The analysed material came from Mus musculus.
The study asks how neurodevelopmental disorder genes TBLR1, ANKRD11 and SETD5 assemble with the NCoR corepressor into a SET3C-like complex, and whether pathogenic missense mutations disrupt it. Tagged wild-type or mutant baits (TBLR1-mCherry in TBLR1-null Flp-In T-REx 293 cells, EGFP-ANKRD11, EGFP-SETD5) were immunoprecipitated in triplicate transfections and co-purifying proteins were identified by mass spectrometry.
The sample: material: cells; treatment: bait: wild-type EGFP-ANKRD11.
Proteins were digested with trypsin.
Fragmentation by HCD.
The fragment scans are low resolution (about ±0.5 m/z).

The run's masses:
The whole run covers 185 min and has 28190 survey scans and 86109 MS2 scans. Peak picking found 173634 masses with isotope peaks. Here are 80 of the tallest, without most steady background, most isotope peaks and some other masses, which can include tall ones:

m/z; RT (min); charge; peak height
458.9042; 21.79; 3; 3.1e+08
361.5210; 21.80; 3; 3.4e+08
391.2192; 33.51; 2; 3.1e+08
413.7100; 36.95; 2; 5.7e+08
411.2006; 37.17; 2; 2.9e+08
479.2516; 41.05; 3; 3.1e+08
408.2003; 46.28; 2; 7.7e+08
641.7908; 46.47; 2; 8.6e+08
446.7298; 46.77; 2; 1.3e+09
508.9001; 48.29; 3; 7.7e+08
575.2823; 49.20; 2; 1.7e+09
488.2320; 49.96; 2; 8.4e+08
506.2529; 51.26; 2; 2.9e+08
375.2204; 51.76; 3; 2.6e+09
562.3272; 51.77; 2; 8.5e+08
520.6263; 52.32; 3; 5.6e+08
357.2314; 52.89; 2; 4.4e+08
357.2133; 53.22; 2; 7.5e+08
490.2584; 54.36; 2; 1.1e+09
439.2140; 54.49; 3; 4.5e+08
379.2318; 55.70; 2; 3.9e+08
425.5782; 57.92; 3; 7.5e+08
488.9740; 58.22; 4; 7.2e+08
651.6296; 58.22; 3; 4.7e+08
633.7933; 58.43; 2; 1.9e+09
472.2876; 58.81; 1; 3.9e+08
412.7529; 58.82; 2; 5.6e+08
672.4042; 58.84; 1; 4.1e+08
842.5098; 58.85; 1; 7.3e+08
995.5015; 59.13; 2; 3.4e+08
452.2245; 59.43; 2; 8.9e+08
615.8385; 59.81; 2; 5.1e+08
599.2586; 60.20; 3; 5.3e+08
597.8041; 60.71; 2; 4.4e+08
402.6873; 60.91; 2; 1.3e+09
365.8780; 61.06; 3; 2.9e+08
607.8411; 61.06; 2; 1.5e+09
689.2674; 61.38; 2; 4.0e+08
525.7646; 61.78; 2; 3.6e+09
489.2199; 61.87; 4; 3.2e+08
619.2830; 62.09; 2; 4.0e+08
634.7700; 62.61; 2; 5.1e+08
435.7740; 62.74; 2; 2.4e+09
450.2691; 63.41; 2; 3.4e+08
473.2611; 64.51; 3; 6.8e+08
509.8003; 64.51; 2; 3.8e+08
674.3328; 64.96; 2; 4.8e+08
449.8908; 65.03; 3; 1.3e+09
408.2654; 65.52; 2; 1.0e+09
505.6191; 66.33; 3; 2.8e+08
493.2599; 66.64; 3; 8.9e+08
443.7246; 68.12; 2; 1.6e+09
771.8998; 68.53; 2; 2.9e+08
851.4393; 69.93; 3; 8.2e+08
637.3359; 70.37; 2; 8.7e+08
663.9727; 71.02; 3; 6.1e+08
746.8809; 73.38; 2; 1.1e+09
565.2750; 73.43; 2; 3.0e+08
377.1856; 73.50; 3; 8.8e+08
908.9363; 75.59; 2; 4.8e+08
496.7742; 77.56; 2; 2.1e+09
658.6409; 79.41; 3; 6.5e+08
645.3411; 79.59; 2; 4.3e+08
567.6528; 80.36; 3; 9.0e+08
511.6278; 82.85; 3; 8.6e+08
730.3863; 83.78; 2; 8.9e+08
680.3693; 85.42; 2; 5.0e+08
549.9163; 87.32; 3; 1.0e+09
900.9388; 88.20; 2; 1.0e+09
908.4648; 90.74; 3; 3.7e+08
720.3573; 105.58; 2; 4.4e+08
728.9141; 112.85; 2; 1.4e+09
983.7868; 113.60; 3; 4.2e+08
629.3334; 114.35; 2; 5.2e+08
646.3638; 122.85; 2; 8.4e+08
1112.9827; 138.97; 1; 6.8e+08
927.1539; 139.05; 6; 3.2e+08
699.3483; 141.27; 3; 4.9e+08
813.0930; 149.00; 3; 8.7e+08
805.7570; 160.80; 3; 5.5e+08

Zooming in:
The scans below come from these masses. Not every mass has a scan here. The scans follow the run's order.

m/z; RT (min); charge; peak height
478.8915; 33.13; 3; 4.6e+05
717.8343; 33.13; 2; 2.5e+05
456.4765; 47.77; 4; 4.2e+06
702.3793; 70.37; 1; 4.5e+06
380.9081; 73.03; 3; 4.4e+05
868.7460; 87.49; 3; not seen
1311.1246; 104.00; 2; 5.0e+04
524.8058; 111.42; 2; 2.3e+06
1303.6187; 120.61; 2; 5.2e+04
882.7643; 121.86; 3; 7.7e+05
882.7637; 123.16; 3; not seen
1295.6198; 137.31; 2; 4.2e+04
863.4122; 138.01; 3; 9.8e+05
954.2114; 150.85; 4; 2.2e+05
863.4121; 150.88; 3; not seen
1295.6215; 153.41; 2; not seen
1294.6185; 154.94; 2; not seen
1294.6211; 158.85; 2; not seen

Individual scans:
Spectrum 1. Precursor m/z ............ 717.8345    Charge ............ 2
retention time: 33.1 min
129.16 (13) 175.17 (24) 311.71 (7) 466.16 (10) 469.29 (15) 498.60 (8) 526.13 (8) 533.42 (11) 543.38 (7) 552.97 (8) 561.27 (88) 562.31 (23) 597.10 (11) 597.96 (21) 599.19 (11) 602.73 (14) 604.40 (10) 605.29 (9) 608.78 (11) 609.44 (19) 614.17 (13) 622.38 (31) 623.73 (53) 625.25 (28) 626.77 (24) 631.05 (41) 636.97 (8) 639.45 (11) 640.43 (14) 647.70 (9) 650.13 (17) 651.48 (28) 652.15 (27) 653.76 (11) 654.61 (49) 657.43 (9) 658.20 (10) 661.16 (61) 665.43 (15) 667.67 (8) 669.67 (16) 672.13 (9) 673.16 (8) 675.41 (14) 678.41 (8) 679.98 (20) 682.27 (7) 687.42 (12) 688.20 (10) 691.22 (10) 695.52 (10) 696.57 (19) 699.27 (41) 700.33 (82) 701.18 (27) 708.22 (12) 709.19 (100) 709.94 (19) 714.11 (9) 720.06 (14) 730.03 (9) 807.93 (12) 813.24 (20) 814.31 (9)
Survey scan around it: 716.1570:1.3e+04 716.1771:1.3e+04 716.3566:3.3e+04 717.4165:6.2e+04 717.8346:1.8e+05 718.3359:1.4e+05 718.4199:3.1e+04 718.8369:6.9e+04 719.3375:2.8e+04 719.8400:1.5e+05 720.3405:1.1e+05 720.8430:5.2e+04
Best hit: [Gln->pyro-Glu]-QEKEEADRYQR
Probability: 99%
Alternatives: none close
Peak assignments:
129.16 (13) [none] 175.17 (24) [y1] 311.71 (7) [none] 466.16 (10) [y3] 469.29 (15) [y7^2] 498.60 (8) [none] 526.13 (8) [none] 533.42 (11) [none] 543.38 (7) [none] 552.97 (8) [none] 561.27 (88) [none] 562.31 (23) [none] 597.10 (11) [none] 597.96 (21) [y9^2] 599.19 (11) [none] 602.73 (14) [none] 604.40 (10) [y4-18] 605.29 (9) [none] 608.78 (11) [none] 609.44 (19) [none] 614.17 (13) [none] 622.38 (31) [y4] 623.73 (53) [none] 625.25 (28) [none] 626.77 (24) [none] 631.05 (41) [b10^2] 636.97 (8) [none] 639.45 (11) [none] 640.43 (14) [none] 647.70 (9) [none] 650.13 (17) [none] 651.48 (28) [none] 652.15 (27) [none] 653.76 (11) [none] 654.61 (49) [none] 657.43 (9) [none] 658.20 (10) [none] 661.16 (61) [none] 665.43 (15) [none] 667.67 (8) [none] 669.67 (16) [none] 672.13 (9) [none] 673.16 (8) [none] 675.41 (14) [none] 678.41 (8) [none] 679.98 (20) [none] 682.27 (7) [none] 687.42 (12) [none] 688.20 (10) [none] 691.22 (10) [none] 695.52 (10) [none] 696.57 (19) [none] 699.27 (41) [none] 700.33 (82) [none] 701.18 (27) [none] 708.22 (12) [none] 709.19 (100) [parent-18^2] 709.94 (19) [none] 714.11 (9) [none] 720.06 (14) [none] 730.03 (9) [none] 807.93 (12) [none] 813.24 (20) [b7] 814.31 (9) [b7 iso1]

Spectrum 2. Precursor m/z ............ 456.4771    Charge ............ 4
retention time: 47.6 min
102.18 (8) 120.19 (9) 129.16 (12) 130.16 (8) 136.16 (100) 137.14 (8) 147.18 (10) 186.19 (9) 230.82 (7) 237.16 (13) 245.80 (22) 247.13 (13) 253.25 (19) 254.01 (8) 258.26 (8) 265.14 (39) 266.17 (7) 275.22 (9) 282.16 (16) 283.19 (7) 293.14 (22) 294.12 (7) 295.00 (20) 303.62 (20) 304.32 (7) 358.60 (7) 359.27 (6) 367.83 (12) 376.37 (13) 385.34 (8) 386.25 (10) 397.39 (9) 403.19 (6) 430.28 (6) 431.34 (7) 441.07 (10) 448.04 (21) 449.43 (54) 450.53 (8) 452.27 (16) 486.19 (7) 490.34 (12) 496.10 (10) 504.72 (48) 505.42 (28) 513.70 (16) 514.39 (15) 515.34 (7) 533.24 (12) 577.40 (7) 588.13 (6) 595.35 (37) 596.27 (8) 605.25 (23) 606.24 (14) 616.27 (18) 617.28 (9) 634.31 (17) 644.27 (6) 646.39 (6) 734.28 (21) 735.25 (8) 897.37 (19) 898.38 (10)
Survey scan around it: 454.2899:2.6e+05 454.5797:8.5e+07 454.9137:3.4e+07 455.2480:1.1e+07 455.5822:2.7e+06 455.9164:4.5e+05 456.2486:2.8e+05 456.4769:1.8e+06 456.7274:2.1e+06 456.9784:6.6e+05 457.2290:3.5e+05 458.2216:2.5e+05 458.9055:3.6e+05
Best hit: LK[Carbamidomethyl]SFTYEYEDSKQK
Probability: 40%
Alternatives: [Carbamidomethyl]-LKSFTYEYEDSKQK (35%)
The site of the modification is ambiguous.
Peak assignments (first sequence):
102.18 (8) [none] 120.19 (9) [F immonium] 129.16 (12) [none] 130.16 (8) [none] 136.16 (100) [Y immonium] 137.14 (8) [none] 147.18 (10) [y1] 186.19 (9) [none] 230.82 (7) [none] 237.16 (13) [none] 245.80 (22) [y4^2] 247.13 (13) [none] 253.25 (19) [none] 254.01 (8) [none] 258.26 (8) [none] 265.14 (39) [none] 266.17 (7) [none] 275.22 (9) [y2] 282.16 (16) [b2-17] 283.19 (7) [none] 293.14 (22) [none] 294.12 (7) [none] 295.00 (20) [none] 303.62 (20) [none] 304.32 (7) [none] 358.60 (7) [none] 359.27 (6) [none] 367.83 (12) [y6^2] 376.37 (13) [none] 385.34 (8) [y3-18] 386.25 (10) [b3] 397.39 (9) [y9^3] 403.19 (6) [y3] 430.28 (6) [none] 431.34 (7) [none] 441.07 (10) [none] 448.04 (21) [none] 449.43 (54) [y7^2] 450.53 (8) [none] 452.27 (16) [parent-18^4] 486.19 (7) [none] 490.34 (12) [y4] 496.10 (10) [none] 504.72 (48) [y8-18^2] 505.42 (28) [none] 513.70 (16) [y8^2] 514.39 (15) [none] 515.34 (7) [none] 533.24 (12) [b4] 577.40 (7) [none] 588.13 (6) [none] 595.35 (37) [y9^2] 596.27 (8) [none] 605.25 (23) [y5] 606.24 (14) [none] 616.27 (18) [b5-18] 617.28 (9) [none] 634.31 (17) [b5] 644.27 (6) [none] 646.39 (6) [none] 734.28 (21) [y6] 735.25 (8) [y6 iso1] 897.37 (19) [y7] 898.38 (10) [y7 iso1]

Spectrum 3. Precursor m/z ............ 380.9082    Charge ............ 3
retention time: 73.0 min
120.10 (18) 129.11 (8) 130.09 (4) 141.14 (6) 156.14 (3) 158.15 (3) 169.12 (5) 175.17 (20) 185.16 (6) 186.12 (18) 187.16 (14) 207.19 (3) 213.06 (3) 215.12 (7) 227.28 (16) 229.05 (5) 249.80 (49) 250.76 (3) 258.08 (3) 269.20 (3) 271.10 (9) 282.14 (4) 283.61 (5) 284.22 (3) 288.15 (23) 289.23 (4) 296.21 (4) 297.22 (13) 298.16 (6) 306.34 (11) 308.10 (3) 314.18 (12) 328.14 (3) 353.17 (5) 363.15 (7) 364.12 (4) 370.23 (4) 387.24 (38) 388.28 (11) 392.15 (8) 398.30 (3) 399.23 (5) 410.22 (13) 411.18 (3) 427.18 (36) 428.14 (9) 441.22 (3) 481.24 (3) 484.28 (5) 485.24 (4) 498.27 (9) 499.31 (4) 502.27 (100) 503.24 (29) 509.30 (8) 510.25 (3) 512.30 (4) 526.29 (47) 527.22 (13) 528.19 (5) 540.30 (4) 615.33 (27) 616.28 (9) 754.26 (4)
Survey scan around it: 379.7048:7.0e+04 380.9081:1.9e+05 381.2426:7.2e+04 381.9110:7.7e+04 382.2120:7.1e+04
Best hit: [Carbamidomethyl]-GAKLVIDVIR
Probability: 65%
Alternatives: GAK[Carbamidomethyl]LVIDVIR (10%)
The site of the modification is ambiguous.
Peak assignments (first sequence):
120.10 (18) [none] 129.11 (8) [none] 130.09 (4) [none] 141.14 (6) [none] 156.14 (3) [none] 158.15 (3) [none] 169.12 (5) [none] 175.17 (20) [y1] 185.16 (6) [none] 186.12 (18) [b2] 187.16 (14) [none] 207.19 (3) [none] 213.06 (3) [none] 215.12 (7) [none] 227.28 (16) [none] 229.05 (5) [none] 249.80 (49) [none] 250.76 (3) [none] 258.08 (3) [none] 269.20 (3) [none] 271.10 (9) [y2-17] 282.14 (4) [none] 283.61 (5) [none] 284.22 (3) [none] 288.15 (23) [y2] 289.23 (4) [none] 296.21 (4) [none] 297.22 (13) [b3-17] 298.16 (6) [none] 306.34 (11) [none] 308.10 (3) [none] 314.18 (12) [b3] 328.14 (3) [none] 353.17 (5) [none] 363.15 (7) [none] 364.12 (4) [none] 370.23 (4) [y3-17] 387.24 (38) [y3] 388.28 (11) [y3 iso1] 392.15 (8) [none] 398.30 (3) [none] 399.23 (5) [none] 410.22 (13) [b4-17] 411.18 (3) [b4-17 iso1] 427.18 (36) [b4 or b8^2] 428.14 (9) [none] 441.22 (3) [none] 481.24 (3) [none] 484.28 (5) [none] 485.24 (4) [none] 498.27 (9) [none] 499.31 (4) [none] 502.27 (100) [y4] 503.24 (29) [y4 iso1] 509.30 (8) [b5-17] 510.25 (3) [b5-17 iso1] 512.30 (4) [none] 526.29 (47) [b5] 527.22 (13) [b5 iso1] 528.19 (5) [none] 540.30 (4) [none] 615.33 (27) [y5] 616.28 (9) [y5 iso1] 754.26 (4) [none]

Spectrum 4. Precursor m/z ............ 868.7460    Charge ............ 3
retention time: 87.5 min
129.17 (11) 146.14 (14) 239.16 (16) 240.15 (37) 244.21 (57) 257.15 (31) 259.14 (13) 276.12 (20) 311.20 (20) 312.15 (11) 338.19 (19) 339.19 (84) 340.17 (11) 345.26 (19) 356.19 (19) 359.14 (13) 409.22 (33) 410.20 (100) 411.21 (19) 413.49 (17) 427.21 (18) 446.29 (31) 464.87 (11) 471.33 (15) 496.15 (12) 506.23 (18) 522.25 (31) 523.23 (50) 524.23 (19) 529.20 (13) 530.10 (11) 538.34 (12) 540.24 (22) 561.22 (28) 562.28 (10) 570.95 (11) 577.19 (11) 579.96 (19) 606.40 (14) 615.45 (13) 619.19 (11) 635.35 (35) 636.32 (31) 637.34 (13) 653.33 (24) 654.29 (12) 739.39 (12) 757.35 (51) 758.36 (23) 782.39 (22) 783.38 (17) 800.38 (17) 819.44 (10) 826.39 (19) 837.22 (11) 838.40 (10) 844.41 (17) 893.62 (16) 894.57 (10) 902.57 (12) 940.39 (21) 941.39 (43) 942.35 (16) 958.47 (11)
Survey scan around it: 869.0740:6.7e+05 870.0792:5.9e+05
Best hit: [Gln->pyro-Glu]-QQVALLM[Oxidation]QM[Oxidation]TAEESANSPVDTTPK
Probability: 99%
Alternatives: none close
Peak assignments:
129.17 (11) [none] 146.14 (14) [none] 239.16 (16) [none] 240.15 (37) [b2] 244.21 (57) [y2] 257.15 (31) [none] 259.14 (13) [none] 276.12 (20) [none] 311.20 (20) [a3] 312.15 (11) [none] 338.19 (19) [none] 339.19 (84) [b3] 340.17 (11) [none] 345.26 (19) [y3] 356.19 (19) [none] 359.14 (13) [none] 409.22 (33) [none] 410.20 (100) [b4] 411.21 (19) [b4 iso1] 413.49 (17) [none] 427.21 (18) [none] 446.29 (31) [y4] 464.87 (11) [none] 471.33 (15) [none] 496.15 (12) [none] 506.23 (18) [b5-17] 522.25 (31) [none] 523.23 (50) [b5] 524.23 (19) [b5 iso1] 529.20 (13) [none] 530.10 (11) [none] 538.34 (12) [none] 540.24 (22) [none] 561.22 (28) [y5] 562.28 (10) [y5 iso1] 570.95 (11) [none] 577.19 (11) [none] 579.96 (19) [none] 606.40 (14) [none] 615.45 (13) [none] 619.19 (11) [none] 635.35 (35) [none] 636.32 (31) [none] 637.34 (13) [none] 653.33 (24) [none] 654.29 (12) [none] 739.39 (12) [y7-18] 757.35 (51) [y7] 758.36 (23) [y7 iso1] 782.39 (22) [none] 783.38 (17) [none] 800.38 (17) [none] 819.44 (10) [none] 826.39 (19) [y8-18] 837.22 (11) [none] 838.40 (10) [none] 844.41 (17) [y8] 893.62 (16) [none] 894.57 (10) [none] 902.57 (12) [none] 940.39 (21) [none] 941.39 (43) [none] 942.35 (16) [none] 958.47 (11) [y9]

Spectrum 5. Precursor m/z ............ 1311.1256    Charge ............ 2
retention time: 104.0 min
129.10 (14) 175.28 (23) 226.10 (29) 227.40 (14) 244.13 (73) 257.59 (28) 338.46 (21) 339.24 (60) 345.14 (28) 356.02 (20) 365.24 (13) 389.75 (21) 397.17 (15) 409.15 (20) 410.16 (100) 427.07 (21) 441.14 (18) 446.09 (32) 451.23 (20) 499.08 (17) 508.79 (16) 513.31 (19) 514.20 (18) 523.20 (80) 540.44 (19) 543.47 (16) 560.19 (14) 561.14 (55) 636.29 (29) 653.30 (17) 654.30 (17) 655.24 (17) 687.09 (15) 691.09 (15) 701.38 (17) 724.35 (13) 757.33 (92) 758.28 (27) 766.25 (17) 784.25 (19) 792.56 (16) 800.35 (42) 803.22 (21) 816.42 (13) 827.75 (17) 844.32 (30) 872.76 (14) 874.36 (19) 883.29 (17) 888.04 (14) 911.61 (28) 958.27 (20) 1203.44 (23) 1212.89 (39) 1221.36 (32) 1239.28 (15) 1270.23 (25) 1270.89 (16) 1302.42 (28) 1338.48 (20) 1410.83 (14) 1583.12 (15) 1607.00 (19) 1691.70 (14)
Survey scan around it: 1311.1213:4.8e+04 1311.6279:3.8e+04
Compared with scan 4, the neutral mass is about 17.02 Da heavier. Shared peaks include that scan's y2, y3, y4, y5, y7, y8 and y9. Shifted by that mass: scan 4's b3 to 356.02, b4 to 427.07, b5 to 540.44.
Best hit: QQVALLM[Oxidation]QM[Oxidation]TAEESANSPVDTTPK
Probability: 99%
Alternatives: none close
Peak assignments:
129.10 (14) [y1-18] 175.28 (23) [none] 226.10 (29) [y2-18] 227.40 (14) [none] 244.13 (73) [y2] 257.59 (28) [none] 338.46 (21) [none] 339.24 (60) [b3-17] 345.14 (28) [y3] 356.02 (20) [b3] 365.24 (13) [none] 389.75 (21) [none] 397.17 (15) [none] 409.15 (20) [b4-18] 410.16 (100) [b4-17] 427.07 (21) [b4] 441.14 (18) [none] 446.09 (32) [y4] 451.23 (20) [none] 499.08 (17) [none] 508.79 (16) [none] 513.31 (19) [none] 514.20 (18) [none] 523.20 (80) [b5-17] 540.44 (19) [b5] 543.47 (16) [none] 560.19 (14) [none] 561.14 (55) [y5] 636.29 (29) [b6-17] 653.30 (17) [b6] 654.30 (17) [none] 655.24 (17) [none] 687.09 (15) [none] 691.09 (15) [none] 701.38 (17) [none] 724.35 (13) [none] 757.33 (92) [y7] 758.28 (27) [y7 iso1] 766.25 (17) [none] 784.25 (19) [none] 792.56 (16) [none] 800.35 (42) [b7] 803.22 (21) [none] 816.42 (13) [none] 827.75 (17) [none] 844.32 (30) [y8] 872.76 (14) [none] 874.36 (19) [none] 883.29 (17) [none] 888.04 (14) [none] 911.61 (28) [y17^2 or b8-17] 958.27 (20) [y9] 1203.44 (23) [none] 1212.89 (39) [none] 1221.36 (32) [none] 1239.28 (15) [none] 1270.23 (25) [none] 1270.89 (16) [none] 1302.42 (28) [none] 1338.48 (20) [none] 1410.83 (14) [none] 1583.12 (15) [none] 1607.00 (19) [none] 1691.70 (14) [none]

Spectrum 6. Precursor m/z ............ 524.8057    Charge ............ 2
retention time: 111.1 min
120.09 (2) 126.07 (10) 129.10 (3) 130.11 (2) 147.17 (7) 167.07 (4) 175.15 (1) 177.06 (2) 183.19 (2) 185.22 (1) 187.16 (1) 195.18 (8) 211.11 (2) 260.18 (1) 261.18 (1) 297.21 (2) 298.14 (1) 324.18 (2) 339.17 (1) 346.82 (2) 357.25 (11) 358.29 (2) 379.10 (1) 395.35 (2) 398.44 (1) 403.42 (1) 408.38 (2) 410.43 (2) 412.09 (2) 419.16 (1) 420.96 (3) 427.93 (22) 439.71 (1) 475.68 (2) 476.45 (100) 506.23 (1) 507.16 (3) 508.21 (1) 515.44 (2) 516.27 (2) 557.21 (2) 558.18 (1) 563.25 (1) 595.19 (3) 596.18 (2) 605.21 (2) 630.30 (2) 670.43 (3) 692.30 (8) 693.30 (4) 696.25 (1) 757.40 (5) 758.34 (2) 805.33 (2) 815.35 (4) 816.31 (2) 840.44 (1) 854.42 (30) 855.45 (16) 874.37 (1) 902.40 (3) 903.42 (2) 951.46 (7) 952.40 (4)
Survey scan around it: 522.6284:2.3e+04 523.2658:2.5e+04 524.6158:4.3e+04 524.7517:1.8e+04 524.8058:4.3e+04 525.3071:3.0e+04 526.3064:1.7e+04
Best hit: PPPSLAEPLK
Probability: 99%
Alternatives: none close
Peak assignments:
120.09 (2) [none] 126.07 (10) [none] 129.10 (3) [y1-18] 130.11 (2) [none] 147.17 (7) [y1] 167.07 (4) [a2] 175.15 (1) [none] 177.06 (2) [none] 183.19 (2) [none] 185.22 (1) [none] 187.16 (1) [none] 195.18 (8) [b2] 211.11 (2) [none] 260.18 (1) [none] 261.18 (1) [none] 297.21 (2) [none] 298.14 (1) [none] 324.18 (2) [none] 339.17 (1) [none] 346.82 (2) [none] 357.25 (11) [y3] 358.29 (2) [y3 iso1] 379.10 (1) [none] 395.35 (2) [none] 398.44 (1) [none] 403.42 (1) [none] 408.38 (2) [none] 410.43 (2) [none] 412.09 (2) [none] 419.16 (1) [none] 420.96 (3) [none] 427.93 (22) [y8^2] 439.71 (1) [none] 475.68 (2) [none] 476.45 (100) [y9^2] 506.23 (1) [none] 507.16 (3) [none] 508.21 (1) [none] 515.44 (2) [none] 516.27 (2) [none] 557.21 (2) [y5] 558.18 (1) [none] 563.25 (1) [none] 595.19 (3) [none] 596.18 (2) [none] 605.21 (2) [none] 630.30 (2) [none] 670.43 (3) [y6] 692.30 (8) [b7] 693.30 (4) [b7 iso1] 696.25 (1) [none] 757.40 (5) [y7] 758.34 (2) [y7 iso1] 805.33 (2) [none] 815.35 (4) [none] 816.31 (2) [none] 840.44 (1) [none] 854.42 (30) [y8] 855.45 (16) [y8 iso1] 874.37 (1) [none] 902.40 (3) [b9] 903.42 (2) [b9 iso1] 951.46 (7) [y9] 952.40 (4) [y9 iso1]

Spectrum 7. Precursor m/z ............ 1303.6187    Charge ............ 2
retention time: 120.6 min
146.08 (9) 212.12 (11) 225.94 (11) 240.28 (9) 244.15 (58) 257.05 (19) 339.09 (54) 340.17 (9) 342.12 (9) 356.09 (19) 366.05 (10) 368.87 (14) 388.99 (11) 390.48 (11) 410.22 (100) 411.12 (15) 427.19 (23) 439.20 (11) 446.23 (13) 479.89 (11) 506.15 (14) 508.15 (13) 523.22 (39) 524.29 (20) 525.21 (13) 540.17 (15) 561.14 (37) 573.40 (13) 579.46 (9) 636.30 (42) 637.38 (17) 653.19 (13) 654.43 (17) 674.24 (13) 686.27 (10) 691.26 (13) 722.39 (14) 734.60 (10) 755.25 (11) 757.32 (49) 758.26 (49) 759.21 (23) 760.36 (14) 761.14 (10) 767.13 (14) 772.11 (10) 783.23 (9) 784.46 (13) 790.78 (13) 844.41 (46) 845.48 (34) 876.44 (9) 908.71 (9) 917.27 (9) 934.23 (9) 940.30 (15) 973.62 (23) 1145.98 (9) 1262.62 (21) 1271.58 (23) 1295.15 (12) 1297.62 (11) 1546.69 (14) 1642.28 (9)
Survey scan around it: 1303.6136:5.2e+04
Against scan 5, this peptide measures about 15.01 Da lighter. Shared peaks include scan 5's b4, b5, b6, y2, y4, y5, y7 and y8.
Best hit: QQVALLMQ[Deamidated]M[Oxidation]TAEESANSPVDTTPK
Probability: 65%
Alternatives: QQVALLMQM[Oxidation]TAEESAN[Deamidated]SPVDTTPK (10%); Q[Deamidated]QVALLMQM[Oxidation]TAEESANSPVDTTPK (5%)
The site of the modification is ambiguous.
Peak assignments (first sequence):
146.08 (9) [none] 212.12 (11) [none] 225.94 (11) [none] 240.28 (9) [none] 244.15 (58) [y2] 257.05 (19) [b2] 339.09 (54) [b3-17] 340.17 (9) [none] 342.12 (9) [none] 356.09 (19) [b3] 366.05 (10) [none] 368.87 (14) [none] 388.99 (11) [none] 390.48 (11) [none] 410.22 (100) [b4-17] 411.12 (15) [b4-17 iso1] 427.19 (23) [b4] 439.20 (11) [none] 446.23 (13) [y4] 479.89 (11) [none] 506.15 (14) [none] 508.15 (13) [none] 523.22 (39) [b5-17] 524.29 (20) [none] 525.21 (13) [none] 540.17 (15) [b5] 561.14 (37) [y5] 573.40 (13) [none] 579.46 (9) [none] 636.30 (42) [b6-17] 637.38 (17) [b6-17 iso1] 653.19 (13) [b6] 654.43 (17) [none] 674.24 (13) [none] 686.27 (10) [none] 691.26 (13) [none] 722.39 (14) [none] 734.60 (10) [none] 755.25 (11) [none] 757.32 (49) [y7] 758.26 (49) [none] 759.21 (23) [none] 760.36 (14) [none] 761.14 (10) [none] 767.13 (14) [none] 772.11 (10) [none] 783.23 (9) [none] 784.46 (13) [b7] 790.78 (13) [none] 844.41 (46) [y8] 845.48 (34) [none] 876.44 (9) [none] 908.71 (9) [none] 917.27 (9) [none] 934.23 (9) [none] 940.30 (15) [y9-18] 973.62 (23) [none] 1145.98 (9) [none] 1262.62 (21) [none] 1271.58 (23) [none] 1295.15 (12) [none] 1297.62 (11) [none] 1546.69 (14) [y15] 1642.28 (9) [none]

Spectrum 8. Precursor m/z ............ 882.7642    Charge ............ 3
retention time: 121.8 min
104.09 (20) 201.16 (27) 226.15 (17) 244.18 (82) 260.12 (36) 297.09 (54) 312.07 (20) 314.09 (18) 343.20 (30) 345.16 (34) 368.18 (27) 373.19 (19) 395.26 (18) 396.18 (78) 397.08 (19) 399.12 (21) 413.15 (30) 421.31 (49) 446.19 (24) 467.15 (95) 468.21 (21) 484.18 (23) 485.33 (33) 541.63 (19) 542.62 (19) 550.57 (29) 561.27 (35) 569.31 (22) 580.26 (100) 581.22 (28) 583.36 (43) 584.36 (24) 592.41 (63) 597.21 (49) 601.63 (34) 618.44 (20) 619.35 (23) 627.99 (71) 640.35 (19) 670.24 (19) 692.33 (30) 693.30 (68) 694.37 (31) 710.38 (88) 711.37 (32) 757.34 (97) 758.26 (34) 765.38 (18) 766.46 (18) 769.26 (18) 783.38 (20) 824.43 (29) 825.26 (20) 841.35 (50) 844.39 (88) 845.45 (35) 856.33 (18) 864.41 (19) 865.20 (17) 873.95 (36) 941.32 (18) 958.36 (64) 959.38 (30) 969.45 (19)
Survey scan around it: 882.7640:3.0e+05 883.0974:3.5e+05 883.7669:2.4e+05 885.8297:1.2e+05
Against scan 5, the neutral mass is about 25.03 Da heavier. Recurring here: that scan's y2, y3, y4, y5, y7, y8 and y9.
Best hit: [Carbamidomethyl]-QQVALLMQMTAEESANSPVDTTPK
Probability: 60%
Alternatives: none close
Peak assignments:
104.09 (20) [M immonium] 201.16 (27) [none] 226.15 (17) [y2-18] 244.18 (82) [y2] 260.12 (36) [none] 297.09 (54) [b2-17] 312.07 (20) [none] 314.09 (18) [b2] 343.20 (30) [none] 345.16 (34) [y3] 368.18 (27) [none] 373.19 (19) [none] 395.26 (18) [none] 396.18 (78) [b3-17] 397.08 (19) [b3-17 iso1] 399.12 (21) [none] 413.15 (30) [b3] 421.31 (49) [none] 446.19 (24) [y4] 467.15 (95) [b4-17] 468.21 (21) [b4-17 iso1] 484.18 (23) [b4] 485.33 (33) [none] 541.63 (19) [none] 542.62 (19) [none] 550.57 (29) [none] 561.27 (35) [y5] 569.31 (22) [a5] 580.26 (100) [b5-17] 581.22 (28) [b5-17 iso1] 583.36 (43) [none] 584.36 (24) [none] 592.41 (63) [none] 597.21 (49) [b5] 601.63 (34) [none] 618.44 (20) [none] 619.35 (23) [none] 627.99 (71) [none] 640.35 (19) [none] 670.24 (19) [none] 692.33 (30) [b6-18 or b12-18^2] 693.30 (68) [b6-17] 694.37 (31) [b6-17 iso1] 710.38 (88) [b6] 711.37 (32) [b6 iso1] 757.34 (97) [y7] 758.26 (34) [y7 iso1] 765.38 (18) [none] 766.46 (18) [none] 769.26 (18) [none] 783.38 (20) [none] 824.43 (29) [b7-17] 825.26 (20) [none] 841.35 (50) [b7] 844.39 (88) [y8] 845.45 (35) [y8 iso1] 856.33 (18) [none] 864.41 (19) [none] 865.20 (17) [none] 873.95 (36) [none] 941.32 (18) [none] 958.36 (64) [y9] 959.38 (30) [y9 iso1] 969.45 (19) [b8]

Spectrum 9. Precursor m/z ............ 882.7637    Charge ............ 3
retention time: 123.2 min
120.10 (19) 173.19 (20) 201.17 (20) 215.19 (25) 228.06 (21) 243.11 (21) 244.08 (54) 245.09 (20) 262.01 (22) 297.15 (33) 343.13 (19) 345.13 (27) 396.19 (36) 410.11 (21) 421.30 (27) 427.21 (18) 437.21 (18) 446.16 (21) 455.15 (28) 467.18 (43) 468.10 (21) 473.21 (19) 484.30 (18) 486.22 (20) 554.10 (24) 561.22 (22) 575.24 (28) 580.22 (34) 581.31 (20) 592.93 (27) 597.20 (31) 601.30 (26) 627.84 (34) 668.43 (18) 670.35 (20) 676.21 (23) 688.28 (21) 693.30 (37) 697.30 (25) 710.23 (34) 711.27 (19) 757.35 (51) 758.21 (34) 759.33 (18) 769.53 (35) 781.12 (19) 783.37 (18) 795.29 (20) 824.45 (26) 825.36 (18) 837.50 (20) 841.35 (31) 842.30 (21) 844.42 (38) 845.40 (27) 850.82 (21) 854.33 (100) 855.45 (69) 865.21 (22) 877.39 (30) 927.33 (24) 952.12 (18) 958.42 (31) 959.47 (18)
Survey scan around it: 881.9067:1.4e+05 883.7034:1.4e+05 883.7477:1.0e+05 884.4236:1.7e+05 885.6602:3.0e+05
Best hit: not identified

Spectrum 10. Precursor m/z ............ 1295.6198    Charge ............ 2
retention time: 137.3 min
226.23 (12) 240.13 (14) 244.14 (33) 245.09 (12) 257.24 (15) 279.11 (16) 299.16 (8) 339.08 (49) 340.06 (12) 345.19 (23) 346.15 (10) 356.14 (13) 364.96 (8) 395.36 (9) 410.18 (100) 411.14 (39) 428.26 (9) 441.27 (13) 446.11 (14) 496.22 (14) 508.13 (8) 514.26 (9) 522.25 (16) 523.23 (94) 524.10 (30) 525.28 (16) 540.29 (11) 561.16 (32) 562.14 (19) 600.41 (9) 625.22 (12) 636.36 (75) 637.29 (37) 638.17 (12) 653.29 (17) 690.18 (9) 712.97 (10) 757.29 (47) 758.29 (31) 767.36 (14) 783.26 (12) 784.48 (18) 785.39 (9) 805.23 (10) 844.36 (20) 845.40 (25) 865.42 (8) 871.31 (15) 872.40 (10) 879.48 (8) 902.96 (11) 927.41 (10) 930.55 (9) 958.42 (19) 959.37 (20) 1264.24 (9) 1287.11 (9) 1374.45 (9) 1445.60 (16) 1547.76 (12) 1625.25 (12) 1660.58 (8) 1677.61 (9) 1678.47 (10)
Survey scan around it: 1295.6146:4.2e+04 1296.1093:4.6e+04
Against scan 5, this peptide measures about 31.01 Da lighter. Recurring here: that scan's b6, y2, y3, y4, y5, y7, y8 and y9.
Best hit: QQVALLMQ[Deamidated]MTAEESANSPVDTTPK
Probability: 50%
Alternatives: QQVALLMQMTAEESAN[Deamidated]SPVDTTPK (20%)
The site of the modification is ambiguous.
Peak assignments (first sequence):
226.23 (12) [none] 240.13 (14) [b2-17] 244.14 (33) [y2] 245.09 (12) [none] 257.24 (15) [none] 279.11 (16) [none] 299.16 (8) [none] 339.08 (49) [b3-17] 340.06 (12) [none] 345.19 (23) [y3] 346.15 (10) [none] 356.14 (13) [b3] 364.96 (8) [none] 395.36 (9) [none] 410.18 (100) [b4-17] 411.14 (39) [b4-17 iso1] 428.26 (9) [y4-18] 441.27 (13) [none] 446.11 (14) [y4] 496.22 (14) [none] 508.13 (8) [none] 514.26 (9) [none] 522.25 (16) [b5-18] 523.23 (94) [b5-17] 524.10 (30) [b5-17 iso1] 525.28 (16) [none] 540.29 (11) [b5] 561.16 (32) [y5] 562.14 (19) [none] 600.41 (9) [none] 625.22 (12) [none] 636.36 (75) [b6-17] 637.29 (37) [b6-17 iso1] 638.17 (12) [none] 653.29 (17) [b6] 690.18 (9) [none] 712.97 (10) [none] 757.29 (47) [y7] 758.29 (31) [none] 767.36 (14) [b7-17] 783.26 (12) [none] 784.48 (18) [b7] 785.39 (9) [b7 iso1] 805.23 (10) [none] 844.36 (20) [y8] 845.40 (25) [none] 865.42 (8) [none] 871.31 (15) [none] 872.40 (10) [none] 879.48 (8) [none] 902.96 (11) [none] 927.41 (10) [none] 930.55 (9) [none] 958.42 (19) [y9] 959.37 (20) [none] 1264.24 (9) [none] 1287.11 (9) [none] 1374.45 (9) [y13] 1445.60 (16) [y14] 1547.76 (12) [none] 1625.25 (12) [none] 1660.58 (8) [none] 1677.61 (9) [y16] 1678.47 (10) [y16 iso1]

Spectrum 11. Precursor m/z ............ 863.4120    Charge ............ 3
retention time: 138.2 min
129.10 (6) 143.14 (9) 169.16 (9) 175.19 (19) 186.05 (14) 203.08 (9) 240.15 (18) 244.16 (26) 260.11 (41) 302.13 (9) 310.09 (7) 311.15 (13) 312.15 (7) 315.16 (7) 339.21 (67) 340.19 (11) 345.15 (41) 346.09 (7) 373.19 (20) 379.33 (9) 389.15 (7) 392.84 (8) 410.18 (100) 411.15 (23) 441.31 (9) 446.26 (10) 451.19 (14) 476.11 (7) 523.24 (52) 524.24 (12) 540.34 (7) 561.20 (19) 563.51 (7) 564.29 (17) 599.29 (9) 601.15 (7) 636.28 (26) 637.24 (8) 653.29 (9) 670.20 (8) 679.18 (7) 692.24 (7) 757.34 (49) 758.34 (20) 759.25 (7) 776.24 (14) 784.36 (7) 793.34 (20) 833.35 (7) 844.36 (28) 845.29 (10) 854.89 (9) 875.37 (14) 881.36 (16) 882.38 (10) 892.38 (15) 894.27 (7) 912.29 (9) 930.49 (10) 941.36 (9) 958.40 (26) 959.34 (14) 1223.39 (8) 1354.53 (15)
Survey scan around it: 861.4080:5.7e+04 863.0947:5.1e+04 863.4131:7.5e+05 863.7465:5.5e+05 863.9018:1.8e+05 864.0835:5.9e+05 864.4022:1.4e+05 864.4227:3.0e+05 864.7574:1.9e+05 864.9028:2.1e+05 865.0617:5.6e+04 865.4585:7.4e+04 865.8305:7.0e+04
Relative to scan 4, this peptide measures about 16.00 Da lighter. Shared peaks include scan 4's b5, y2, y3, y4, y5, y7, y8 and y9.
Best hit: [Gln->pyro-Glu]-QQVALLM[Oxidation]QMTAEESANSPVDTTPK
Probability: 60%
Alternatives: [Gln->pyro-Glu]-QQVALLMQM[Oxidation]TAEESANSPVDTTPK (40%)
The site of the modification is ambiguous.
Peak assignments (first sequence):
129.10 (6) [y1-18] 143.14 (9) [none] 169.16 (9) [none] 175.19 (19) [none] 186.05 (14) [none] 203.08 (9) [none] 240.15 (18) [b2] 244.16 (26) [y2] 260.11 (41) [none] 302.13 (9) [none] 310.09 (7) [none] 311.15 (13) [a3] 312.15 (7) [none] 315.16 (7) [none] 339.21 (67) [b3] 340.19 (11) [none] 345.15 (41) [y3] 346.09 (7) [none] 373.19 (20) [none] 379.33 (9) [y7^2] 389.15 (7) [none] 392.84 (8) [none] 410.18 (100) [b4] 411.15 (23) [b4 iso1] 441.31 (9) [none] 446.26 (10) [y4] 451.19 (14) [none] 476.11 (7) [none] 523.24 (52) [b5] 524.24 (12) [b5 iso1] 540.34 (7) [none] 561.20 (19) [y5] 563.51 (7) [none] 564.29 (17) [none] 599.29 (9) [none] 601.15 (7) [none] 636.28 (26) [b6] 637.24 (8) [b6 iso1] 653.29 (9) [none] 670.20 (8) [none] 679.18 (7) [none] 692.24 (7) [none] 757.34 (49) [y7] 758.34 (20) [y7 iso1] 759.25 (7) [none] 776.24 (14) [none] 784.36 (7) [none] 793.34 (20) [none] 833.35 (7) [none] 844.36 (28) [y8] 845.29 (10) [y8 iso1] 854.89 (9) [none] 875.37 (14) [none] 881.36 (16) [none] 882.38 (10) [none] 892.38 (15) [none] 894.27 (7) [none] 912.29 (9) [none] 930.49 (10) [none] 941.36 (9) [y9-17] 958.40 (26) [y9] 959.34 (14) [y9 iso1] 1223.39 (8) [none] 1354.53 (15) [none]

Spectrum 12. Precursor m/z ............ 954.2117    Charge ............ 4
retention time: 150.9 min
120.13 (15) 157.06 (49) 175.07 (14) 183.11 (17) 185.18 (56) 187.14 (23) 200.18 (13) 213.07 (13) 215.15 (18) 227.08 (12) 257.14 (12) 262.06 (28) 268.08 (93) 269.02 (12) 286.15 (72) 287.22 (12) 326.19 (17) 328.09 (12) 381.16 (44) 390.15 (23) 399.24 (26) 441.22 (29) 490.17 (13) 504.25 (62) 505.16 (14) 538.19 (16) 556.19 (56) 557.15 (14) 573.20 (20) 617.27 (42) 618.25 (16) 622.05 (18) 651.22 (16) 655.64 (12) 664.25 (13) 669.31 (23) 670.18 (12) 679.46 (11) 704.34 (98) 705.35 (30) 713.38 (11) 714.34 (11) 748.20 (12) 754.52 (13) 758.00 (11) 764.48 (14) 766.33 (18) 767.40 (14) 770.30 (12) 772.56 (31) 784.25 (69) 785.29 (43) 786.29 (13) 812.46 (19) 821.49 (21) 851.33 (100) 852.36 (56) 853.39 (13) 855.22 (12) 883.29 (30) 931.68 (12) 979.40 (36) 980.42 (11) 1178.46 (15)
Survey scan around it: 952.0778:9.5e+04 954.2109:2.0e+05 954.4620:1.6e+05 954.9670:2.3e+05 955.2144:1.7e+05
Best hit: AITLPEEFHDFDQPLPDLDDIDVAQQFSLNQSR
Probability: 90%
Alternatives: none close
Peak assignments:
120.13 (15) [F immonium] 157.06 (49) [a2 or y1-18] 175.07 (14) [y1] 183.11 (17) [none] 185.18 (56) [b2] 187.14 (23) [none] 200.18 (13) [none] 213.07 (13) [none] 215.15 (18) [none] 227.08 (12) [none] 257.14 (12) [none] 262.06 (28) [y2] 268.08 (93) [b3-18] 269.02 (12) [none] 286.15 (72) [b3] 287.22 (12) [none] 326.19 (17) [none] 328.09 (12) [none] 381.16 (44) [b4-18] 390.15 (23) [y3] 399.24 (26) [b4] 441.22 (29) [none] 490.17 (13) [y8^2] 504.25 (62) [y4] 505.16 (14) [y4 iso1] 538.19 (16) [none] 556.19 (56) [none] 557.15 (14) [none] 573.20 (20) [none] 617.27 (42) [y5] 618.25 (16) [y5 iso1] 622.05 (18) [none] 651.22 (16) [none] 655.64 (12) [none] 664.25 (13) [none] 669.31 (23) [none] 670.18 (12) [none] 679.46 (11) [none] 704.34 (98) [y6] 705.35 (30) [y6 iso1] 713.38 (11) [none] 714.34 (11) [none] 748.20 (12) [none] 754.52 (13) [none] 758.00 (11) [none] 764.48 (14) [none] 766.33 (18) [none] 767.40 (14) [none] 770.30 (12) [none] 772.56 (31) [b13^2] 784.25 (69) [none] 785.29 (43) [none] 786.29 (13) [none] 812.46 (19) [none] 821.49 (21) [none] 851.33 (100) [y7] 852.36 (56) [y7 iso1] 853.39 (13) [none] 855.22 (12) [none] 883.29 (30) [none] 931.68 (12) [none] 979.40 (36) [y8] 980.42 (11) [y8 iso1] 1178.46 (15) [y10]

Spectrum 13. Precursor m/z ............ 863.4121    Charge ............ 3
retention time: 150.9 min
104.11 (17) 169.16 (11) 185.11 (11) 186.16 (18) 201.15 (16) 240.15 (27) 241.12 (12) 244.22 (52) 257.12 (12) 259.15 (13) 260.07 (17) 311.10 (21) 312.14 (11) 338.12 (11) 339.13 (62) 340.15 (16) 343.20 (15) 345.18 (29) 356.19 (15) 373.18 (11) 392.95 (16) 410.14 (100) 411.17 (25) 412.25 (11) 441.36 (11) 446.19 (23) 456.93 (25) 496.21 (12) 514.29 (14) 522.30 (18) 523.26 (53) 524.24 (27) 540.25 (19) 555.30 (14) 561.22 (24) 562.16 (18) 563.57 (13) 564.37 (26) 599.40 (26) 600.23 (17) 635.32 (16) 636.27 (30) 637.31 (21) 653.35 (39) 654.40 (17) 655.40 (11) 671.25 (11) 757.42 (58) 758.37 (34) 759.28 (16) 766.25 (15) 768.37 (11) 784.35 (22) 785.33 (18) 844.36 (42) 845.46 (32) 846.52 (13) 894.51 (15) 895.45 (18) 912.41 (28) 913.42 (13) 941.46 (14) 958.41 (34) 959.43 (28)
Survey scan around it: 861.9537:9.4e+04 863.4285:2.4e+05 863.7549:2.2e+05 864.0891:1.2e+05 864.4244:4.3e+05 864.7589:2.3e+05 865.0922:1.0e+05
Relative to scan 4, this peptide measures about 16.00 Da lighter. Shared peaks include that scan's b5, y2, y3, y4, y5, y7, y8 and y9.
Best hit: [Gln->pyro-Glu]-QQVALLM[Oxidation]QMTAEESANSPVDTTPK
Probability: 50%
Alternatives: [Gln->pyro-Glu]-QQVALLMQM[Oxidation]TAEESANSPVDTTPK (50%)
The site of the modification is ambiguous.
Peak assignments (first sequence):
104.11 (17) [M immonium] 169.16 (11) [none] 185.11 (11) [none] 186.16 (18) [none] 201.15 (16) [none] 240.15 (27) [b2] 241.12 (12) [none] 244.22 (52) [y2] 257.12 (12) [none] 259.15 (13) [none] 260.07 (17) [none] 311.10 (21) [a3] 312.14 (11) [none] 338.12 (11) [none] 339.13 (62) [b3] 340.15 (16) [none] 343.20 (15) [none] 345.18 (29) [y3] 356.19 (15) [none] 373.18 (11) [none] 392.95 (16) [none] 410.14 (100) [b4] 411.17 (25) [b4 iso1] 412.25 (11) [none] 441.36 (11) [none] 446.19 (23) [y4] 456.93 (25) [none] 496.21 (12) [none] 514.29 (14) [none] 522.30 (18) [none] 523.26 (53) [b5] 524.24 (27) [none] 540.25 (19) [none] 555.30 (14) [none] 561.22 (24) [y5] 562.16 (18) [none] 563.57 (13) [none] 564.37 (26) [none] 599.40 (26) [none] 600.23 (17) [none] 635.32 (16) [none] 636.27 (30) [b6] 637.31 (21) [none] 653.35 (39) [none] 654.40 (17) [none] 655.40 (11) [none] 671.25 (11) [none] 757.42 (58) [y7] 758.37 (34) [y7 iso1] 759.28 (16) [none] 766.25 (15) [none] 768.37 (11) [none] 784.35 (22) [none] 785.33 (18) [none] 844.36 (42) [y8] 845.46 (32) [none] 846.52 (13) [none] 894.51 (15) [none] 895.45 (18) [none] 912.41 (28) [none] 913.42 (13) [none] 941.46 (14) [y9-17] 958.41 (34) [y9] 959.43 (28) [none]

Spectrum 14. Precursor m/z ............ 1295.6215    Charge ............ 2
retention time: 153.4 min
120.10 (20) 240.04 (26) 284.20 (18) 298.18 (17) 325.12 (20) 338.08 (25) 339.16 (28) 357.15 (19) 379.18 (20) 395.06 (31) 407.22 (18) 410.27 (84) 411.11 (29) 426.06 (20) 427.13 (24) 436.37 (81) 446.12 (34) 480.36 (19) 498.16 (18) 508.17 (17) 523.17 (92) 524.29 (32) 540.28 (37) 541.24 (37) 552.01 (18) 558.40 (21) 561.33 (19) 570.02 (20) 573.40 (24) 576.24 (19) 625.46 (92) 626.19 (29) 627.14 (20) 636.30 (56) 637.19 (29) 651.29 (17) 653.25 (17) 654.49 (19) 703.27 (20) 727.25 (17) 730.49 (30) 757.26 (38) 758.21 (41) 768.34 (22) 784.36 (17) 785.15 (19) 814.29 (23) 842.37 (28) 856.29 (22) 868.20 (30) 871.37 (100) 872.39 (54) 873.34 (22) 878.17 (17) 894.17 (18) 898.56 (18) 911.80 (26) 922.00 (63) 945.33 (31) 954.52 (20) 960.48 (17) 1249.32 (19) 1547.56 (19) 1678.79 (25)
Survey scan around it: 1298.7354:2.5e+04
Compared with scan 5, this peptide measures about 31.01 Da lighter. Shared peaks include that scan's b4, b5, b6, y4, y5 and y7.
Best hit: QQVALLMQMTAEESAN[Deamidated]SPVDTTPK
Probability: 50%
Alternatives: Q[Deamidated]QVALLMQMTAEESANSPVDTTPK (15%); QQ[Deamidated]VALLMQMTAEESANSPVDTTPK (10%)
The site of the modification is ambiguous.
Peak assignments (first sequence):
120.10 (20) [none] 240.04 (26) [b2-17] 284.20 (18) [none] 298.18 (17) [none] 325.12 (20) [none] 338.08 (25) [b3-18] 339.16 (28) [b3-17] 357.15 (19) [none] 379.18 (20) [none] 395.06 (31) [none] 407.22 (18) [none] 410.27 (84) [none] 411.11 (29) [none] 426.06 (20) [none] 427.13 (24) [b4] 436.37 (81) [none] 446.12 (34) [y4] 480.36 (19) [none] 498.16 (18) [none] 508.17 (17) [none] 523.17 (92) [b5-17] 524.29 (32) [b5-17 iso1] 540.28 (37) [b5] 541.24 (37) [none] 552.01 (18) [none] 558.40 (21) [none] 561.33 (19) [y5] 570.02 (20) [none] 573.40 (24) [none] 576.24 (19) [none] 625.46 (92) [none] 626.19 (29) [none] 627.14 (20) [none] 636.30 (56) [b6-17] 637.19 (29) [b6-17 iso1] 651.29 (17) [none] 653.25 (17) [b6] 654.49 (19) [none] 703.27 (20) [none] 727.25 (17) [none] 730.49 (30) [none] 757.26 (38) [y7] 758.21 (41) [none] 768.34 (22) [none] 784.36 (17) [b7] 785.15 (19) [none] 814.29 (23) [none] 842.37 (28) [none] 856.29 (22) [none] 868.20 (30) [none] 871.37 (100) [none] 872.39 (54) [none] 873.34 (22) [none] 878.17 (17) [none] 894.17 (18) [none] 898.56 (18) [none] 911.80 (26) [none] 922.00 (63) [none] 945.33 (31) [none] 954.52 (20) [none] 960.48 (17) [y18-18^2] 1249.32 (19) [none] 1547.56 (19) [y15] 1678.79 (25) [y16]

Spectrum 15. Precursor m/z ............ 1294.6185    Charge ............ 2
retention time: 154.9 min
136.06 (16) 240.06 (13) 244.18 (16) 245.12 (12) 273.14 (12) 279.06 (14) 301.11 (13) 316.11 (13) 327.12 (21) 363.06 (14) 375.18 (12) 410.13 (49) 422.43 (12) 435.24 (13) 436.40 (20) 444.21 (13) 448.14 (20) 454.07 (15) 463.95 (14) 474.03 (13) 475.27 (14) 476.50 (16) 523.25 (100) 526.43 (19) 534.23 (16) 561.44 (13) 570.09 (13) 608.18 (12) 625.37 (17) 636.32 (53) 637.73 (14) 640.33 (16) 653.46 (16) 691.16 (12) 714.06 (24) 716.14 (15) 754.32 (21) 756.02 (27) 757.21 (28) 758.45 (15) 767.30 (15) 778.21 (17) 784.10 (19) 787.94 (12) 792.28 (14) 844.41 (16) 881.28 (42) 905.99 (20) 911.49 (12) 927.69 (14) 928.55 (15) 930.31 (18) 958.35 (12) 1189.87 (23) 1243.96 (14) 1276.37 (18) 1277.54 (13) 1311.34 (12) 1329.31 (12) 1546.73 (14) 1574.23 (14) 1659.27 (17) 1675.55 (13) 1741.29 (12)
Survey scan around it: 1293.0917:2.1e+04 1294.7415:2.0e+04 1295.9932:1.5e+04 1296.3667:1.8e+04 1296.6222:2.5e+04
Against scan 4, this peptide measures about 15.99 Da lighter. Shared peaks include scan 4's b2, b4, b5, y2, y8 and y9.
Best hit: [Gln->pyro-Glu]-QQVALLMQM[Oxidation]TAEESANSPVDTTPK
Probability: 65%
Alternatives: [Gln->pyro-Glu]-QQVALLM[Oxidation]QMTAEESANSPVDTTPK (25%)
The site of the modification is ambiguous.
Peak assignments (first sequence):
136.06 (16) [none] 240.06 (13) [b2] 244.18 (16) [y2] 245.12 (12) [none] 273.14 (12) [none] 279.06 (14) [none] 301.11 (13) [none] 316.11 (13) [none] 327.12 (21) [y3-18] 363.06 (14) [none] 375.18 (12) [none] 410.13 (49) [b4] 422.43 (12) [none] 435.24 (13) [none] 436.40 (20) [none] 444.21 (13) [none] 448.14 (20) [none] 454.07 (15) [none] 463.95 (14) [none] 474.03 (13) [none] 475.27 (14) [none] 476.50 (16) [none] 523.25 (100) [b5] 526.43 (19) [none] 534.23 (16) [none] 561.44 (13) [none] 570.09 (13) [none] 608.18 (12) [none] 625.37 (17) [none] 636.32 (53) [b6] 637.73 (14) [none] 640.33 (16) [none] 653.46 (16) [none] 691.16 (12) [none] 714.06 (24) [none] 716.14 (15) [none] 754.32 (21) [none] 756.02 (27) [none] 757.21 (28) [none] 758.45 (15) [none] 767.30 (15) [b7] 778.21 (17) [none] 784.10 (19) [none] 787.94 (12) [none] 792.28 (14) [none] 844.41 (16) [y8] 881.28 (42) [none] 905.99 (20) [none] 911.49 (12) [y17^2] 927.69 (14) [none] 928.55 (15) [none] 930.31 (18) [none] 958.35 (12) [y9] 1189.87 (23) [none] 1243.96 (14) [none] 1276.37 (18) [none] 1277.54 (13) [none] 1311.34 (12) [none] 1329.31 (12) [none] 1546.73 (14) [y15] 1574.23 (14) [none] 1659.27 (17) [none] 1675.55 (13) [none] 1741.29 (12) [none]

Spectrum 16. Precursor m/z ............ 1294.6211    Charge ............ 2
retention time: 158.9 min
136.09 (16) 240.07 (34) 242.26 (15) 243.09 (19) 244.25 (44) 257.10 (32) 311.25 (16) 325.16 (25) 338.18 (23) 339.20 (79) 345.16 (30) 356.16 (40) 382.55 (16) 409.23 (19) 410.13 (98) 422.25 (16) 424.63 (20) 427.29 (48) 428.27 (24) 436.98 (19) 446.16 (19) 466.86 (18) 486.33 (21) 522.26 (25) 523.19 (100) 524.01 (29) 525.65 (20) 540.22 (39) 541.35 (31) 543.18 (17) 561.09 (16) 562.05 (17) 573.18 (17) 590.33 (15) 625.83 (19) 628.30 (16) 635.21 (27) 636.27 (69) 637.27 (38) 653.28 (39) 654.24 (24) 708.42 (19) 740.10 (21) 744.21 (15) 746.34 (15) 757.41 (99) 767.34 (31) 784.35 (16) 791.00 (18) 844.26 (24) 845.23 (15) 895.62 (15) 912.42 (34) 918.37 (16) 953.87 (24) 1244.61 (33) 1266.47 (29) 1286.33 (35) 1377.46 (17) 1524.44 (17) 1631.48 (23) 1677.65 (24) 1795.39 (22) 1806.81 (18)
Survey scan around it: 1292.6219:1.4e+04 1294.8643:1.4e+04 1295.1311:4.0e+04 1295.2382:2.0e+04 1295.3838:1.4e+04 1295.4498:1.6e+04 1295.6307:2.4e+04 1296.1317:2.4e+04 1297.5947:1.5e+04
Relative to scan 4, this peptide measures about 15.99 Da lighter. The peaks in common include that scan's b4, b5, y2, y3, y4, y5, y7 and y8.
Best hit: [Gln->pyro-Glu]-QQVALLMQM[Oxidation]TAEESANSPVDTTPK
Probability: 90%
Alternatives: [Gln->pyro-Glu]-QQVALLM[Oxidation]QMTAEESANSPVDTTPK (5%)
The site of the modification is ambiguous.
Peak assignments (first sequence):
136.09 (16) [none] 240.07 (34) [b2] 242.26 (15) [none] 243.09 (19) [none] 244.25 (44) [y2] 257.10 (32) [none] 311.25 (16) [a3] 325.16 (25) [none] 338.18 (23) [none] 339.20 (79) [b3] 345.16 (30) [y3] 356.16 (40) [none] 382.55 (16) [none] 409.23 (19) [none] 410.13 (98) [b4] 422.25 (16) [none] 424.63 (20) [none] 427.29 (48) [none] 428.27 (24) [none] 436.98 (19) [none] 446.16 (19) [y4] 466.86 (18) [none] 486.33 (21) [none] 522.26 (25) [none] 523.19 (100) [b5] 524.01 (29) [b5 iso1] 525.65 (20) [none] 540.22 (39) [none] 541.35 (31) [none] 543.18 (17) [y5-18] 561.09 (16) [y5] 562.05 (17) [none] 573.18 (17) [none] 590.33 (15) [none] 625.83 (19) [none] 628.30 (16) [none] 635.21 (27) [none] 636.27 (69) [b6] 637.27 (38) [b6 iso1] 653.28 (39) [none] 654.24 (24) [none] 708.42 (19) [none] 740.10 (21) [none] 744.21 (15) [none] 746.34 (15) [none] 757.41 (99) [y7] 767.34 (31) [b7] 784.35 (16) [none] 791.00 (18) [none] 844.26 (24) [y8] 845.23 (15) [y8 iso1] 895.62 (15) [b8] 912.42 (34) [none] 918.37 (16) [none] 953.87 (24) [none] 1244.61 (33) [none] 1266.47 (29) [none] 1286.33 (35) [none] 1377.46 (17) [none] 1524.44 (17) [none] 1631.48 (23) [none] 1677.65 (24) [none] 1795.39 (22) [none] 1806.81 (18) [none]

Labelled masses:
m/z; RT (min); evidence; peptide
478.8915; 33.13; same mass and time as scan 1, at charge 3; [Gln->pyro-Glu]-QEKEEADRYQR
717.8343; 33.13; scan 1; [Gln->pyro-Glu]-QEKEEADRYQR
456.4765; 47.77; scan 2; LK[Carbamidomethyl]SFTYEYEDSKQK (only a guess)
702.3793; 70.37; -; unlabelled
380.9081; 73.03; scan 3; [Carbamidomethyl]-GAKLVIDVIR (uncertain)
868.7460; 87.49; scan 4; [Gln->pyro-Glu]-QQVALLM[Oxidation]QM[Oxidation]TAEESANSPVDTTPK
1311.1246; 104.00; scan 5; QQVALLM[Oxidation]QM[Oxidation]TAEESANSPVDTTPK
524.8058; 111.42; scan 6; PPPSLAEPLK
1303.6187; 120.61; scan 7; QQVALLMQ[Deamidated]M[Oxidation]TAEESANSPVDTTPK (uncertain)
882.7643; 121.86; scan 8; [Carbamidomethyl]-QQVALLMQMTAEESANSPVDTTPK (uncertain)
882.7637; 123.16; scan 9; unlabelled
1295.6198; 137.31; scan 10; QQVALLMQ[Deamidated]MTAEESANSPVDTTPK (uncertain)
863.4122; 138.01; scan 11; [Gln->pyro-Glu]-QQVALLM[Oxidation]QMTAEESANSPVDTTPK (site uncertain)
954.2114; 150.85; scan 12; AITLPEEFHDFDQPLPDLDDIDVAQQFSLNQSR
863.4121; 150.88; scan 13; [Gln->pyro-Glu]-QQVALLM[Oxidation]QMTAEESANSPVDTTPK (site uncertain)
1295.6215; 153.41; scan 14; QQVALLMQMTAEESAN[Deamidated]SPVDTTPK (uncertain)
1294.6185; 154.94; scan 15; [Gln->pyro-Glu]-QQVALLMQM[Oxidation]TAEESANSPVDTTPK (site uncertain)
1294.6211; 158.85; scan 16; [Gln->pyro-Glu]-QQVALLMQM[Oxidation]TAEESANSPVDTTPK (site uncertain)